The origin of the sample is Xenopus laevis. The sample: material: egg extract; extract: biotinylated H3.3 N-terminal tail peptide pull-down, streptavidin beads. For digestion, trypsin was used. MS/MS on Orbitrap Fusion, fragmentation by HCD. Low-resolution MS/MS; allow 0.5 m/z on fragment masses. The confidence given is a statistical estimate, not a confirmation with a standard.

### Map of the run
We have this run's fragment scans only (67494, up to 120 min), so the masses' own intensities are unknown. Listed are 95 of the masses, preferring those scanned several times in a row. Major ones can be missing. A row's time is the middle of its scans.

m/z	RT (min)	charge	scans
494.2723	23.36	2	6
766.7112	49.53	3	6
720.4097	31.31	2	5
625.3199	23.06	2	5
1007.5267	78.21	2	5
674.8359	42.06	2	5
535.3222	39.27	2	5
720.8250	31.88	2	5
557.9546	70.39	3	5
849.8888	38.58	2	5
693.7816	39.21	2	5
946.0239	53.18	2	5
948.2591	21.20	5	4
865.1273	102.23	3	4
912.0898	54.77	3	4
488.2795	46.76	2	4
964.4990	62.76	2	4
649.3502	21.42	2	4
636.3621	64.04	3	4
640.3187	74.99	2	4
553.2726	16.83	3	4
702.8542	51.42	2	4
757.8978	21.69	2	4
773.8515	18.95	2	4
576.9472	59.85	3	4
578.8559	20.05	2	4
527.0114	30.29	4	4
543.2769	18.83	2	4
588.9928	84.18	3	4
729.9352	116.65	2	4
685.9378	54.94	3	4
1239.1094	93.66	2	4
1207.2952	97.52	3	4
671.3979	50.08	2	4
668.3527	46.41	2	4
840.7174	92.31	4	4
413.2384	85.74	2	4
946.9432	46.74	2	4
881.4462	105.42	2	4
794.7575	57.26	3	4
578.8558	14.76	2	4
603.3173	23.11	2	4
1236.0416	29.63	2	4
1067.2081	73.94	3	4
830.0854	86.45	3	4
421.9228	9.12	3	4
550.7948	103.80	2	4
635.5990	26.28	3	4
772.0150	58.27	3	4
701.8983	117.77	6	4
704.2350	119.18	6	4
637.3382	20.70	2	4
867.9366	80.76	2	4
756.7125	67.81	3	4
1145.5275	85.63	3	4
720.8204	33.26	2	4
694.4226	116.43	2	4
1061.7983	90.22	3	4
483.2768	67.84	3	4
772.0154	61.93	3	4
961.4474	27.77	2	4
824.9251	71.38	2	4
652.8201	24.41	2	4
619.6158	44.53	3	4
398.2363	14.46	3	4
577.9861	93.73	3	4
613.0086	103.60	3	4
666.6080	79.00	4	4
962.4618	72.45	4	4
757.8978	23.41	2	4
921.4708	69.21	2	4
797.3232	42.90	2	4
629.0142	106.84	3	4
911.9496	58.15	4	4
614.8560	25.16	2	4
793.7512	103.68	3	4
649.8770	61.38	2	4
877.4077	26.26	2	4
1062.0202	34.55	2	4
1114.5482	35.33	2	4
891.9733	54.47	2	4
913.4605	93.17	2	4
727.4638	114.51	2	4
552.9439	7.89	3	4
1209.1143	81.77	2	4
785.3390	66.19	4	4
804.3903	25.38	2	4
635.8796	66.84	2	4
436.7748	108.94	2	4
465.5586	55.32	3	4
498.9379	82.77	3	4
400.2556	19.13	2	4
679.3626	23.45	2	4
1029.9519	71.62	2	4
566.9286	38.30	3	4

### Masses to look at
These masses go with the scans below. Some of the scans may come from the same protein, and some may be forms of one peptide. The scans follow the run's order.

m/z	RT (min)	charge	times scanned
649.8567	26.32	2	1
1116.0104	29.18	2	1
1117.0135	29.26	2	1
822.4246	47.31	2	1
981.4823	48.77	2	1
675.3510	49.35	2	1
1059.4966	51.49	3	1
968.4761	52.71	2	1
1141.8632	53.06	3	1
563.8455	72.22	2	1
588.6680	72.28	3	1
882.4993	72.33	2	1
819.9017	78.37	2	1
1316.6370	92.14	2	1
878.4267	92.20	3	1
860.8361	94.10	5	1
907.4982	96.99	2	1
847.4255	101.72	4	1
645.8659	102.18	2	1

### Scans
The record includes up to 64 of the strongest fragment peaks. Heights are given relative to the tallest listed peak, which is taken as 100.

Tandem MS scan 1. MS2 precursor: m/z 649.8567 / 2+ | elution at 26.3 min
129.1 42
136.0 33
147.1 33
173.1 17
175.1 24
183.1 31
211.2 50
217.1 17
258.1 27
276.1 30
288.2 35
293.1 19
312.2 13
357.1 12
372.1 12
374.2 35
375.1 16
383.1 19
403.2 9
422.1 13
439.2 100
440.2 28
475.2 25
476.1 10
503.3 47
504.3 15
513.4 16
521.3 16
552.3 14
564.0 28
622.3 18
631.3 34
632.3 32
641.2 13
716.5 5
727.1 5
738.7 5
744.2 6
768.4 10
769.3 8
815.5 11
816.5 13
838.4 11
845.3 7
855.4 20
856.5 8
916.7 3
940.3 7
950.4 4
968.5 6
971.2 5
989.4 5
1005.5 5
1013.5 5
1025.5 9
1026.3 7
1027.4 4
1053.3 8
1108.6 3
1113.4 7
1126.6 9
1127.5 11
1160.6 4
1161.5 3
Hits: {"TATGLSHIIETR": 0.95}
Peak identities: 175.1 (y1); 276.1 (y2); 631.3 (y5); 768.4 (y6); 855.4 (y7); 968.5 (y8); 1025.5 (y9); 1126.6 (y10); 564.0 (y10^2+); 173.1 (b2); 258.1 (y2-18); 838.4 (y7-17); 950.4 (y8-18); 1108.6 (y10-18); 1005.5 (b10-18); 503.3 (a6 or b10-18^2+); 513.4 (y9^2+ or b6-18); 856.5 (y7 isotope); 1026.3 (y9 isotope)

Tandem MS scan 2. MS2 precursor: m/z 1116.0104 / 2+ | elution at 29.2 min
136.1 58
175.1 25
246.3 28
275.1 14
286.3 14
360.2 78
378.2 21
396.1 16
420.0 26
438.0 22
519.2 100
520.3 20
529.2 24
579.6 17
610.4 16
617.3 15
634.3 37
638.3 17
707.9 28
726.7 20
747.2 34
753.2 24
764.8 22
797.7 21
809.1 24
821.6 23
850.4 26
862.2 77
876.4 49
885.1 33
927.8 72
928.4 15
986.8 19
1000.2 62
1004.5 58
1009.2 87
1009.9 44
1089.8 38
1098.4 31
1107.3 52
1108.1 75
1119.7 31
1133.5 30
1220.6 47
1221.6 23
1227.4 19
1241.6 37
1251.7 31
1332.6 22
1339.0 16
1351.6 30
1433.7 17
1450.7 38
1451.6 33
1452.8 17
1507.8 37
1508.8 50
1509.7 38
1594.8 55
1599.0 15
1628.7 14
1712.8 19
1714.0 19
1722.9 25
Hits: {"LTYMQSGTESEKELDSGEAR": 0.99}
Peak identities: 175.1 (y1); 246.3 (y2); 519.2 (y5); 634.3 (y6); 747.2 (y7); 876.4 (y8); 1004.5 (y9); 1133.5 (y10); 1220.6 (y11); 1450.7 (y13); 1507.8 (y14); 1594.8 (y15); 797.7 (y15^2+); 1722.9 (y16); 862.2 (y16^2+); 927.8 (y17^2+); 1009.2 (y18^2+); 378.2 (b3); 1098.4 (b10); 1227.4 (b11); 1712.8 (b15); 617.3 (y6-17); 1332.6 (y12-17); 1433.7 (y13-17); 360.2 (b3-18); 1107.3 (p-18^2+); 136.1 (Y immonium); 520.3 (y5 isotope); 1221.6 (y11 isotope); 1451.6 (y13 isotope); 1714.0 (b15 isotope)

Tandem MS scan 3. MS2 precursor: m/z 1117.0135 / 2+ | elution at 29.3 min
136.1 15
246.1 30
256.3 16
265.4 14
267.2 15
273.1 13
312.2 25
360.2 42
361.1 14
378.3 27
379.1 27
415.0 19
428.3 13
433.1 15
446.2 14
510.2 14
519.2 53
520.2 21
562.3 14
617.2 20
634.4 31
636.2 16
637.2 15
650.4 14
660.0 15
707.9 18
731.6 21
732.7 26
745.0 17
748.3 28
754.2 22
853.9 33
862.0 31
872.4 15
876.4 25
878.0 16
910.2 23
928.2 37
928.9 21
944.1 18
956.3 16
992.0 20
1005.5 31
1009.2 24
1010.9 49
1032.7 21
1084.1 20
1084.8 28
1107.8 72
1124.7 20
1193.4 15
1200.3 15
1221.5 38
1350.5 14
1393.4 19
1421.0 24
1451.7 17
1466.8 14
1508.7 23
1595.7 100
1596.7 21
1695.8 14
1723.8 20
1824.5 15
Hits: {"LTYMQSGTESEKELDSGEAR picked at isotope +2": 0.99}
Peak identities: 246.1 (y2); 519.2 (y5); 634.4 (y6); 876.4 (y8); 862.0 (y16^2+); 1009.2 (y18^2+); 378.3 (b3); 928.9 (b17^2+); 617.2 (y6-17); 360.2 (b3-18); 1466.8 (b13-18); 1695.8 (b15-17); 136.1 (Y immonium); 361.1 (b3-18 isotope); 520.2 (y5 isotope)

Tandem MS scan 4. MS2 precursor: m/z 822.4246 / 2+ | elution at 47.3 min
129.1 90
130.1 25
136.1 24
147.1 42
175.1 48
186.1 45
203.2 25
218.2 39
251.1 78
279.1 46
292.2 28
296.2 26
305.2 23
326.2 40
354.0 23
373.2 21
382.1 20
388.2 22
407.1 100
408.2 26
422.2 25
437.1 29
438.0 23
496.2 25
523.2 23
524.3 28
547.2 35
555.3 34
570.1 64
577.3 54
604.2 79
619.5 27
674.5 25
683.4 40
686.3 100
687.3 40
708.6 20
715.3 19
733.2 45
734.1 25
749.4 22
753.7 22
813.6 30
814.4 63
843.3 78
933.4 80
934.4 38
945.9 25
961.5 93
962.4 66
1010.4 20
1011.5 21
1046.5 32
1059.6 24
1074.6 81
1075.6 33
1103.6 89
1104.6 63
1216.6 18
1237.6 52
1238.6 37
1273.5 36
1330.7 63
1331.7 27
Hits: {"DYQYIFKPVNASAK": 0.99}
Peak identities: 147.1 (y1); 218.2 (y2); 305.2 (y3); 686.3 (y7); 814.4 (y8); 961.5 (y9); 1074.6 (y10); 1237.6 (y11); 619.5 (y11^2+); 279.1 (b2); 407.1 (b3); 570.1 (b4); 683.4 (b5); 749.4 (b13^2+); 129.1 (y1-18); 674.5 (y12-18^2+); 251.1 (a2); 813.6 (p-18^2+); 136.1 (Y immonium); 408.2 (b3 isotope); 687.3 (y7 isotope); 962.4 (y9 isotope); 1075.6 (y10 isotope); 1238.6 (y11 isotope)

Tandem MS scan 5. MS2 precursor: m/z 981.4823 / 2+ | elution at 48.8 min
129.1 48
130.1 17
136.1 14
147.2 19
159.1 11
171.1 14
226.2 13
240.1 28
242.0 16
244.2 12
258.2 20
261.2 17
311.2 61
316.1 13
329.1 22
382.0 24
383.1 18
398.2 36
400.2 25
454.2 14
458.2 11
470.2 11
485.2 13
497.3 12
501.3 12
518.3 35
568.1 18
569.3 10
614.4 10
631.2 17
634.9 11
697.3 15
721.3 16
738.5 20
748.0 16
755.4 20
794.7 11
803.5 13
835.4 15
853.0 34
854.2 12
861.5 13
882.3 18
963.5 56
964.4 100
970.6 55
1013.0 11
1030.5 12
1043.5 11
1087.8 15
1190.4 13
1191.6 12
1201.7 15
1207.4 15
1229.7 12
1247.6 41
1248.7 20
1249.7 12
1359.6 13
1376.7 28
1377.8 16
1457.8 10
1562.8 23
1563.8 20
Hits: {"EQAAWEGGYPEIIKENK": 0.99}
Peak identities: 147.2 (y1); 261.2 (y2); 518.3 (y4); 631.2 (y5); 970.6 (y8); 1247.6 (y11); 1376.7 (y12); 1562.8 (y13); 853.0 (y15^2+); 258.2 (b2); 329.1 (b3); 400.2 (b4); 129.1 (y1-18); 244.2 (y2-17); 501.3 (y4-17); 614.4 (y5-17); 1229.7 (y11-18); 240.1 (b2-18); 311.2 (b3-18); 697.3 (b6-18); 755.4 (b7-17); 964.4 (a9); 136.1 (Y immonium); 159.1 (W immonium); 1248.7 (y11 isotope); 1377.8 (y12 isotope); 1563.8 (y13 isotope)

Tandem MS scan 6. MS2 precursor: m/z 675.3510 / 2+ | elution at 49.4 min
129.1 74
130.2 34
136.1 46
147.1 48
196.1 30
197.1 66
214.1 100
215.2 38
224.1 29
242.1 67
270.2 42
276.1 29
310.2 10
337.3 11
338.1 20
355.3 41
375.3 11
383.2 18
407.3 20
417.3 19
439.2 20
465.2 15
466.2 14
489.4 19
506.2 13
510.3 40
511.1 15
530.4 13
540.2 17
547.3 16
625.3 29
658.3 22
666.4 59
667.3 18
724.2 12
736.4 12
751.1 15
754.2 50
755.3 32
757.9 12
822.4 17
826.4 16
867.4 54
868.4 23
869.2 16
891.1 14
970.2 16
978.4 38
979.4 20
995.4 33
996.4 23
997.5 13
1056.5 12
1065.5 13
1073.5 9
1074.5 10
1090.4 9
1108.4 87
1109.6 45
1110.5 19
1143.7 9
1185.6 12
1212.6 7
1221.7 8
Hits: {"QILQLEDAYEK": 0.99}
Peak identities: 147.1 (y1); 276.1 (y2); 439.2 (y3); 510.3 (y4); 625.3 (y5); 754.2 (y6); 867.4 (y7); 995.4 (y8); 1108.4 (y9); 1221.7 (y10); 242.1 (b2); 355.3 (b3); 1074.5 (b9); 129.1 (y1-18); 978.4 (y8-17); 224.1 (b2-18); 337.3 (b3-18); 338.1 (b3-17); 465.2 (b4-18); 822.4 (b7-18); 1056.5 (b9-18); 1185.6 (b10-18); 214.1 (a2); 666.4 (p-18^2+); 136.1 (Y immonium); 511.1 (y4 isotope); 755.3 (y6 isotope); 868.4 (y7 isotope); 979.4 (y8-17 isotope); 996.4 (y8 isotope); 1109.6 (y9 isotope)

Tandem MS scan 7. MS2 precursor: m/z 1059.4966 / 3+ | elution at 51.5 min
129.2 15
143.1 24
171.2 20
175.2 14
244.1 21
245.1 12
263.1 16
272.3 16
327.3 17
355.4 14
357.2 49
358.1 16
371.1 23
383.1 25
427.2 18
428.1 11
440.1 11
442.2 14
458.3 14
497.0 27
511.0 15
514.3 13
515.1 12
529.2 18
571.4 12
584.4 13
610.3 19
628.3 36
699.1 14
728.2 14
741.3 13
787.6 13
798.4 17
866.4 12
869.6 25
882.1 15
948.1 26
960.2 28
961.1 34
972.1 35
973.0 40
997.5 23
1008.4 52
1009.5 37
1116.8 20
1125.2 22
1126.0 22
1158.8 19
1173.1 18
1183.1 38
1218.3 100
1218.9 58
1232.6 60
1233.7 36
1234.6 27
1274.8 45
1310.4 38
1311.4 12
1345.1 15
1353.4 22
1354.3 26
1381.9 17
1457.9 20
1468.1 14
Hits: {"AVADISAIADEPAVDAENGETKPCTNQSGSSK picked at isotope +1": 0.70, "AVADISAIADEPAVDAEN[Deamidated]GETKPCTNQSGSSK": 0.15}
Peak identities under the best match: 1008.4 (y10); 869.6 (y17^2+); 1125.2 (y22^2+); 1218.3 (y24^2+); 1274.8 (y25^2+); 1310.4 (y26^2+); 1468.1 (y29^2+); 171.2 (b2); 357.2 (b4); 628.3 (b7); 741.3 (b8); 129.2 (y1-18); 610.3 (b7-18); 961.1 (b20-18^2+); 143.1 (a2); 358.1 (b4 isotope); 1009.5 (y10 isotope)

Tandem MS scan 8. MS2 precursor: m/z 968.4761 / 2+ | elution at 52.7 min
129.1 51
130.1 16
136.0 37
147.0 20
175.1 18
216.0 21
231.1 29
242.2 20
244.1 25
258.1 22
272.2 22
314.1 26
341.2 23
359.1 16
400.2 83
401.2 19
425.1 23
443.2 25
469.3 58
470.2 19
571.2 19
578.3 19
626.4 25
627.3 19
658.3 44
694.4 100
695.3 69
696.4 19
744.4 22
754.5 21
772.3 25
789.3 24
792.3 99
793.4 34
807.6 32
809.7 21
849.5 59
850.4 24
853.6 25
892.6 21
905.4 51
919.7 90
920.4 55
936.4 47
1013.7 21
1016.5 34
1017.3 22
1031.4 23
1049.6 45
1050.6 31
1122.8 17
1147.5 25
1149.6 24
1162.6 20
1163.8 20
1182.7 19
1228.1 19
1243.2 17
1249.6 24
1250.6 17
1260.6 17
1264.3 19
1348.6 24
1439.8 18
Hits: {"ETTEQSLLEIPKS[Phospho]PQR": 0.98}
Peak identities: 175.1 (y1); 400.2 (y3); 695.3 (y5); 792.3 (y6); 905.4 (y7); 1147.5 (y9); 1260.6 (y10); 853.6 (y14^2+); 231.1 (b2); 789.3 (b7); 1031.4 (b9); 469.3 (y4-98); 694.4 (y6-98); 807.6 (y7-98); 936.4 (y8-98); 1049.6 (y9-98); 1162.6 (y10-98); 1249.6 (y11-98); 314.1 (b3-18); 443.2 (b4-18); 571.2 (b5-18); 658.3 (b6-18); 772.3 (b7-17); 919.7 (p-98^2+); 401.2 (y3 isotope); 470.2 (y4-98 isotope); 696.4 (y5 isotope); 793.4 (y6 isotope); 1050.6 (y9-98 isotope); 1250.6 (y11-98 isotope)

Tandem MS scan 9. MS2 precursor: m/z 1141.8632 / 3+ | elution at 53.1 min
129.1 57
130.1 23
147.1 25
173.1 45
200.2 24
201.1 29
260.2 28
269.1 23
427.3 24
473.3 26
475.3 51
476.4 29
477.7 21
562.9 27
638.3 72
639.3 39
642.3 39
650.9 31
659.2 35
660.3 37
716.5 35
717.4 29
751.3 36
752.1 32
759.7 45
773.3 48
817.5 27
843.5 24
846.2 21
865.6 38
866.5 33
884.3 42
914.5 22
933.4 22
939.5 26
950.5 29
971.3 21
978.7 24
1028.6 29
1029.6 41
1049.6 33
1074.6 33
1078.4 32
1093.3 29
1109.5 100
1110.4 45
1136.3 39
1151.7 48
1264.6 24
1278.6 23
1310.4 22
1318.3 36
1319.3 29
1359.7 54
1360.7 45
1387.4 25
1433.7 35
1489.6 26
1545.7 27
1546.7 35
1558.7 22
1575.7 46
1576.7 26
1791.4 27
Hits: {"SLDGSEAKPSTSTGNISSQSESEDYNLYSQLK picked at isotope +1": 0.85}
Peak identities: 147.1 (y1); 260.2 (y2); 475.3 (y4); 638.3 (y5); 751.3 (y6); 865.6 (y7); 1028.6 (y8); 1359.7 (y11); 1575.7 (y13); 939.5 (y16^2+); 1318.3 (y24^2+); 201.1 (b2); 660.3 (b7); 1545.7 (b16); 773.3 (b16^2+); 129.1 (y1-18); 1558.7 (y13-17); 642.3 (b7-18); 173.1 (a2); 639.3 (y5 isotope); 1360.7 (y11 isotope); 1576.7 (y13 isotope)

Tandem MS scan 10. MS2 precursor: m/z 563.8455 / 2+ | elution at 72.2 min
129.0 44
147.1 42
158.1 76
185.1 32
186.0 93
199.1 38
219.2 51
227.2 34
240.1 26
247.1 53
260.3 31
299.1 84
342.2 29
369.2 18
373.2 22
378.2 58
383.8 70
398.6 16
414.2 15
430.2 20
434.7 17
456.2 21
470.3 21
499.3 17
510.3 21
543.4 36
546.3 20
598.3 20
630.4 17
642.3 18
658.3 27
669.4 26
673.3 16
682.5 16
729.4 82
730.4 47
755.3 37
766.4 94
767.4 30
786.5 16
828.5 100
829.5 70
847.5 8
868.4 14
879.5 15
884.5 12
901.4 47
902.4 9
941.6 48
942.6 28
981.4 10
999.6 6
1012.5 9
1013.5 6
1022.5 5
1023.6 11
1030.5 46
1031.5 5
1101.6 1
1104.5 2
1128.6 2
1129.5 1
Hits: {"NAIVADLGLLK": 0.99}
Peak identities: 147.1 (y1); 260.3 (y2); 373.2 (y3); 430.2 (y4); 543.4 (y5); 658.3 (y6); 729.4 (y7); 828.5 (y8); 941.6 (y9); 1012.5 (y10); 186.0 (b2); 299.1 (b3); 129.0 (y1-18); 158.1 (a2); 669.4 (a7); 730.4 (y7 isotope); 942.6 (y9 isotope); 1013.5 (y10 isotope)

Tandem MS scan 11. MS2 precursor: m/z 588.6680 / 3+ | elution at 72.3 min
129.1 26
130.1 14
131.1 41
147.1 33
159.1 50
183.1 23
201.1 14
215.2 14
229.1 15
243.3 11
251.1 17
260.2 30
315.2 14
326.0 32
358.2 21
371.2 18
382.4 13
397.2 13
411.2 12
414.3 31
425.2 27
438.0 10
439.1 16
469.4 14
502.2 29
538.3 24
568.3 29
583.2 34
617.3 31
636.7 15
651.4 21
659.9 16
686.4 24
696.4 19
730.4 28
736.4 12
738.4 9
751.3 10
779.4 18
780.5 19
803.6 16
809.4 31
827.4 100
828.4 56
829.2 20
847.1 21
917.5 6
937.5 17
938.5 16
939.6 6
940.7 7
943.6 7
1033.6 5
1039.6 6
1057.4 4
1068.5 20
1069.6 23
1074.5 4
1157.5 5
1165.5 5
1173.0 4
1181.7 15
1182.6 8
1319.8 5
Hits: {"ASSSLHILQPLDIELK": 0.99}
Peak identities: 147.1 (y1); 260.2 (y2); 502.2 (y4); 617.3 (y5); 730.4 (y6); 827.4 (y7); 414.3 (y7^2+); 1068.5 (y9); 1181.7 (y10); 659.9 (y11^2+); 803.6 (y14^2+); 847.1 (y15^2+); 159.1 (b2); 583.2 (b6); 696.4 (b7); 129.1 (y1-18); 371.2 (y3-18); 131.1 (a2); 469.4 (b9^2+ or y8-18^2+); 809.4 (b8 or b15^2+); 937.5 (b9 or y8-18); 828.4 (y7 isotope); 1182.6 (y10 isotope)

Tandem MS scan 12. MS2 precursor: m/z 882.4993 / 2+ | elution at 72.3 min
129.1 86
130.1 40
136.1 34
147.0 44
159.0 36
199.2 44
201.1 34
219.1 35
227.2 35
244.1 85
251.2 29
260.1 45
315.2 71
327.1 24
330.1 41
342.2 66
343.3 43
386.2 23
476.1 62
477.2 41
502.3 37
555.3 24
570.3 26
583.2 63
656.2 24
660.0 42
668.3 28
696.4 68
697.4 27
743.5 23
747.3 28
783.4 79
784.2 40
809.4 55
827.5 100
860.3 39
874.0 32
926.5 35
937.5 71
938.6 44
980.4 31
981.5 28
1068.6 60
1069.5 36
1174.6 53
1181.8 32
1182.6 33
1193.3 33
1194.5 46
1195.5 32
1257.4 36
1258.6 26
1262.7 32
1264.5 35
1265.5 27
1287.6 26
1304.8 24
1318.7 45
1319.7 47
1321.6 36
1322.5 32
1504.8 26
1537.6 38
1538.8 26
Same neutral mass as scan 11, in a different charge state and at about the same time. The peaks in common include scan 11's b7, y1, y2, y4, y7, y9, y10 and y11^2+.
Hits: {"ASSSLHILQPLDIELK": 0.99}
Peak identities: 147.0 (y1); 260.1 (y2); 502.3 (y4); 827.5 (y7); 1068.6 (y9); 1181.8 (y10); 1318.7 (y11); 660.0 (y11^2+); 159.0 (b2); 583.2 (b6); 696.4 (b7); 809.4 (b8); 937.5 (b9); 1262.7 (b12); 1504.8 (b14); 129.1 (y1-18); 315.2 (b4-18); 555.3 (a6); 668.3 (a7); 697.4 (b7 isotope); 938.6 (b9 isotope); 1069.5 (y9 isotope); 1319.7 (y11 isotope)

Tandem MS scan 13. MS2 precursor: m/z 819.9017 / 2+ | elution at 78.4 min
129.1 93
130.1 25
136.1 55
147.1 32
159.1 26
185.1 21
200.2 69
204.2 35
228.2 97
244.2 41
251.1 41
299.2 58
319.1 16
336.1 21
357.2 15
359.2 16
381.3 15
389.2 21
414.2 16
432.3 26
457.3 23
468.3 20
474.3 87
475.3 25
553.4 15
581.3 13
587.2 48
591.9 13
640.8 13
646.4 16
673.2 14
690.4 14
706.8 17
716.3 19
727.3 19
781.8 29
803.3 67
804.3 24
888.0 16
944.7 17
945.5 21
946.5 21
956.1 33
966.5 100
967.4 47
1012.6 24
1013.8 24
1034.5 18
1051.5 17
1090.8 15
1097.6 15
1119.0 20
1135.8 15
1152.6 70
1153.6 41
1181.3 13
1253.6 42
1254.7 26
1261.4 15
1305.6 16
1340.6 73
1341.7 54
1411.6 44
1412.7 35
Hits: {"NLASTWYSEIPAMR": 0.99}
Peak identities: 474.3 (y4); 587.2 (y5); 716.3 (y6); 803.3 (y7); 966.5 (y8); 1152.6 (y9); 1253.6 (y10); 1340.6 (y11); 1411.6 (y12); 706.8 (y12^2+); 228.2 (b2); 299.2 (b3); 359.2 (y3-18); 457.3 (y4-17); 1034.5 (b9-18); 200.2 (a2); 136.1 (Y immonium); 159.1 (W immonium); 475.3 (y4 isotope); 804.3 (y7 isotope); 967.4 (y8 isotope); 1153.6 (y9 isotope); 1254.7 (y10 isotope); 1341.7 (y11 isotope); 1412.7 (y12 isotope)

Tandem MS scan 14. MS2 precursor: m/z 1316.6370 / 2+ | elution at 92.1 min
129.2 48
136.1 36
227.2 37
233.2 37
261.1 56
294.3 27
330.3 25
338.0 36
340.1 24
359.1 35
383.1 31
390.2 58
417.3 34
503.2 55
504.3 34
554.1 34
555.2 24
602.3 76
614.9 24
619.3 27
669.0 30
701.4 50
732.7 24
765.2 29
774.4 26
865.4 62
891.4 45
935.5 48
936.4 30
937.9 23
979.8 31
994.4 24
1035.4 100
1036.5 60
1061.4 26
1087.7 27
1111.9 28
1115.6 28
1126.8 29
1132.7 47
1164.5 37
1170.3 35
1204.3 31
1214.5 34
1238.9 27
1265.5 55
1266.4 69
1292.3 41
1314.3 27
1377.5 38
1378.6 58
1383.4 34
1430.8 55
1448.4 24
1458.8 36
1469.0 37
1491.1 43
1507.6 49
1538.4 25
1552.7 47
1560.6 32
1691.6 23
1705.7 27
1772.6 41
Hits: {"FLLESAAETYELTEGSSSDVLQSR": 0.90}
Peak identities: 390.2 (y3); 602.3 (y5); 891.4 (y8); 1035.4 (y10); 1164.5 (y11); 1265.5 (y12); 1378.6 (y13); 1507.6 (y14); 261.1 (b2); 233.2 (a2); 503.2 (y4 or b4); 136.1 (Y immonium); 1036.5 (y10 isotope)

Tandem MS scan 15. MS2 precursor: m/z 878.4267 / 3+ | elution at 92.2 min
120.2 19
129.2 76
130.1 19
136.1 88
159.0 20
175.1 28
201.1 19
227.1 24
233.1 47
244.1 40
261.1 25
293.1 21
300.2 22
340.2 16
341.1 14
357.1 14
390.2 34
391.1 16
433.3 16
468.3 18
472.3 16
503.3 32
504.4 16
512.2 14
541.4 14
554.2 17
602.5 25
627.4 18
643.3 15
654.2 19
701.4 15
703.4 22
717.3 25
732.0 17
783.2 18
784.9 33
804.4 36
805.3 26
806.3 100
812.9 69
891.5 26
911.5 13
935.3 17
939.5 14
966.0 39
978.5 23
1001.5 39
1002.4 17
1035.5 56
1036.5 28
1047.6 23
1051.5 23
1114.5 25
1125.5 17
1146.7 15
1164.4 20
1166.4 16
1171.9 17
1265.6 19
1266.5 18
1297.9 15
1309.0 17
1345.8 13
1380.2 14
Hits: {"FLLESAAETYELTEGSSSDVLQSR picked at isotope +1": 0.99}
Peak identities: 175.1 (y1); 390.2 (y3); 602.5 (y5); 717.3 (y6); 804.4 (y7); 891.5 (y8); 978.5 (y9); 1035.5 (y10); 1164.4 (y11); 1265.6 (y12); 261.1 (b2); 1125.5 (b10); 643.3 (b6-18); 233.1 (a2); 244.1 (y2-18 or b2-17); 503.3 (y4 or b4); 136.1 (Y immonium); 1036.5 (y10 isotope); 1266.5 (y12 isotope)

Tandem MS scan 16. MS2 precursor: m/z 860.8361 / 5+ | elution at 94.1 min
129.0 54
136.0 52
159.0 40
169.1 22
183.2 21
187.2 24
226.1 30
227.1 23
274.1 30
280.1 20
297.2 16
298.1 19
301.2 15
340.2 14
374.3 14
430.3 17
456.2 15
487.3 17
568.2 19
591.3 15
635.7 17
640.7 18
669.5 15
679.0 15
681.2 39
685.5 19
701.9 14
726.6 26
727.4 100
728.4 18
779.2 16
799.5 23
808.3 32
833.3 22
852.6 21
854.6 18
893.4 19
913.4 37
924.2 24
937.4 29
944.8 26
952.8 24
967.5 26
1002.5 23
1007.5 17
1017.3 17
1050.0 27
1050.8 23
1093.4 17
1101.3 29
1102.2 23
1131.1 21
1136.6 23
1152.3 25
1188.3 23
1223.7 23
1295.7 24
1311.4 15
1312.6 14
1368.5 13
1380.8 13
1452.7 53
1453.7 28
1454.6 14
Hits: {"YFKELPDIEVDGQKIEAPQPLSWYPEELAWHTNLSR picked at isotope +1": 0.90}
Peak identities: 727.4 (y6); 913.4 (y7); 1452.7 (y12); 808.3 (y13^2+); 568.2 (b4); 681.2 (b5); 893.4 (b7); 1101.3 (b19^2+); 967.5 (y8-17); 136.0 (Y immonium); 159.0 (W immonium); 728.4 (y6 isotope); 1453.7 (y12 isotope)

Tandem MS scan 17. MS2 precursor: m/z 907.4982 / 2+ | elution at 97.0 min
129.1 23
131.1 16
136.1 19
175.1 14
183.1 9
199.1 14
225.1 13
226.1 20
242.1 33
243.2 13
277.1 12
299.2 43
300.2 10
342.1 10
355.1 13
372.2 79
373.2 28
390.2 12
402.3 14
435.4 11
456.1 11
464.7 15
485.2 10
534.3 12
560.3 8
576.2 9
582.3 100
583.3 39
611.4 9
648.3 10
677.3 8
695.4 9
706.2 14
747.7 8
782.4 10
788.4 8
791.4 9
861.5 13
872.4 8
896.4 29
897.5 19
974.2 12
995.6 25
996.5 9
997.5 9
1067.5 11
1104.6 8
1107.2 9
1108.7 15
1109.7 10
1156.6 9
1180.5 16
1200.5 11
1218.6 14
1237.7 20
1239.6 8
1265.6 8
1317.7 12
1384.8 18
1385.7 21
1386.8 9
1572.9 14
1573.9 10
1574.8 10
Hits: {"IQGMFELVNSIPLPQK": 0.99}
Peak identities: 372.2 (y3); 485.2 (y4); 582.3 (y5); 695.4 (y6); 782.4 (y7); 896.4 (y8); 995.6 (y9); 1108.7 (y10); 1237.7 (y11); 1384.8 (y12); 1572.9 (y14); 242.1 (b2); 299.2 (b3); 706.2 (b6); 129.1 (y1-18); 355.1 (y3-17); 677.3 (y6-18); 225.1 (b2-17); 560.3 (b5-17); 791.4 (a7); 373.2 (y3 isotope); 583.3 (y5 isotope); 897.5 (y8 isotope); 996.5 (y9 isotope); 1109.7 (y10 isotope); 1573.9 (y14 isotope)

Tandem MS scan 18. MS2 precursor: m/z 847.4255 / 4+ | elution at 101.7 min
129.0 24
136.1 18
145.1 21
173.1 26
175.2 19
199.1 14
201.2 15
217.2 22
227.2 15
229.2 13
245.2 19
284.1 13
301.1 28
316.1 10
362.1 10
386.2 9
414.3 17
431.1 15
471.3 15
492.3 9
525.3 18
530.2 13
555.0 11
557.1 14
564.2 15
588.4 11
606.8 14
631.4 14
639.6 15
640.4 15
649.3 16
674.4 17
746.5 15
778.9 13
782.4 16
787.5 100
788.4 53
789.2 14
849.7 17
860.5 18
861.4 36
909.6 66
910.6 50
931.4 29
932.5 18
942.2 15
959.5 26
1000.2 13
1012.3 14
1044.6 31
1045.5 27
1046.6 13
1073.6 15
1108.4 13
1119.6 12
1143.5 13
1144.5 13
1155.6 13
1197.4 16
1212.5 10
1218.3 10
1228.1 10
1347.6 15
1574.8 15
Hits: {"TAQIIEMLHADMNVPFPEGFVIANDVDNKR picked at isotope +2": 0.95}
Peak identities: 175.2 (y1); 631.4 (y5); 746.5 (y6); 860.5 (y7); 931.4 (y8); 1044.6 (y9); 1143.5 (y10); 1347.6 (y12); 674.4 (y12^2+); 861.4 (y15^2+); 909.6 (y16^2+); 606.8 (y16^3+); 959.5 (y17^2+); 173.1 (b2); 301.1 (b3); 414.3 (b4); 787.5 (b7); 555.0 (b10^2+); 1228.1 (b22^2+); 284.1 (b3-17); 145.1 (a2); 788.4 (b7 isotope); 932.5 (y8 isotope)

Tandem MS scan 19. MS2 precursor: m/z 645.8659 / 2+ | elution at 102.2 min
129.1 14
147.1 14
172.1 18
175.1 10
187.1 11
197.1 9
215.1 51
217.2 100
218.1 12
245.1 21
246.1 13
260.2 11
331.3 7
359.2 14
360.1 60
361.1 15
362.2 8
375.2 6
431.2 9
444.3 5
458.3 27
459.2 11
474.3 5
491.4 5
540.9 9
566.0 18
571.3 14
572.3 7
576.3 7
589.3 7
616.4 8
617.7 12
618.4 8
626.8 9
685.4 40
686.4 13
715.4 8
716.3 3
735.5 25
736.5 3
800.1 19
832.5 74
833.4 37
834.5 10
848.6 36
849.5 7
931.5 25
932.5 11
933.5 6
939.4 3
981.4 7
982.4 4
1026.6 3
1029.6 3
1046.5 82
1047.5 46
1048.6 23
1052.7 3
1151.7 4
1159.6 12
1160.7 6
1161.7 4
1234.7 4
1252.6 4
Hits: {"MLDVFNIVLAR": 0.99}
Peak identities: 175.1 (y1); 246.1 (y2); 359.2 (y3); 458.3 (y4); 571.3 (y5); 685.4 (y6); 832.5 (y7); 931.5 (y8); 1046.5 (y9); 1159.6 (y10); 245.1 (b2); 360.1 (b3); 459.2 (b4); 932.5 (b8); 1029.6 (y9-17); 589.3 (b5-17); 217.2 (a2); 431.2 (a4); 361.1 (b3 isotope); 572.3 (y5 isotope); 686.4 (y6 isotope); 933.5 (b8 isotope); 1047.5 (y9 isotope); 1160.7 (y10 isotope)

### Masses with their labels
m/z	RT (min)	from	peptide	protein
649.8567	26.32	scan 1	TATGLSHIIETR	vps13c.L
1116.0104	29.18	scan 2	LTYMQSGTESEKELDSGEAR	vps13c.L
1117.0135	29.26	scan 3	LTYMQSGTESEKELDSGEAR picked at isotope +2	vps13c.L
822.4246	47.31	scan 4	DYQYIFKPVNASAK	vps13c.L
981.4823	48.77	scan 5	EQAAWEGGYPEIIKENK	nsun2
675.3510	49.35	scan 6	QILQLEDAYEK	vps13c.L
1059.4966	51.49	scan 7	AVADISAIADEPAVDAENGETKPCTNQSGSSK picked at isotope +1 (uncertain)	nsun2
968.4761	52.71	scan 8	ETTEQSLLEIPKS[Phospho]PQR	vps13c.L
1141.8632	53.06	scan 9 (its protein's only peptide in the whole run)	SLDGSEAKPSTSTGNISSQSESEDYNLYSQLK picked at isotope +1	rab3gap1 (rests on one peptide)
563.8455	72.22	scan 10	NAIVADLGLLK	vps13c.L
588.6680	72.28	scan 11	ASSSLHILQPLDIELK	vps13c.L
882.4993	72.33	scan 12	ASSSLHILQPLDIELK	vps13c.L
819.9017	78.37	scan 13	NLASTWYSEIPAMR	vps13c.L
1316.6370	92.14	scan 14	FLLESAAETYELTEGSSSDVLQSR	vps13c.L
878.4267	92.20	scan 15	FLLESAAETYELTEGSSSDVLQSR picked at isotope +1	vps13c.L
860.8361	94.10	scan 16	YFKELPDIEVDGQKIEAPQPLSWYPEELAWHTNLSR picked at isotope +1	nsun2
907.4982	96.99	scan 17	IQGMFELVNSIPLPQK	vps13c.L
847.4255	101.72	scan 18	TAQIIEMLHADMNVPFPEGFVIANDVDNKR picked at isotope +2	nsun2
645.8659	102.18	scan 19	MLDVFNIVLAR	vps13c.L

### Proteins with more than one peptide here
- Scans 1, 2, 3, 4, 6, 8, 10, 11, 12, 13, 14, 15, 17 and 19: 11 peptides of Vacuolar protein sorting-associated protein 13C isoform X1 (vps13c.L, A0A8J1MMF3). These scans cover residues 287-300, 431-441, 674-685, 774-789, 822-837, 1269-1279, 1398-1413, 1851-1864, 2697-2720, 3003-3022 and 3149-3159 of its 3768 residues.
- Scans 5, 7, 16 and 18: 4 peptides of RNA cytosine-C(5)-methyltransferase NSUN2 (nsun2, Q4V7N2). These scans cover residues 28-44, 96-131, 189-218 and 460-491 of its 698 residues.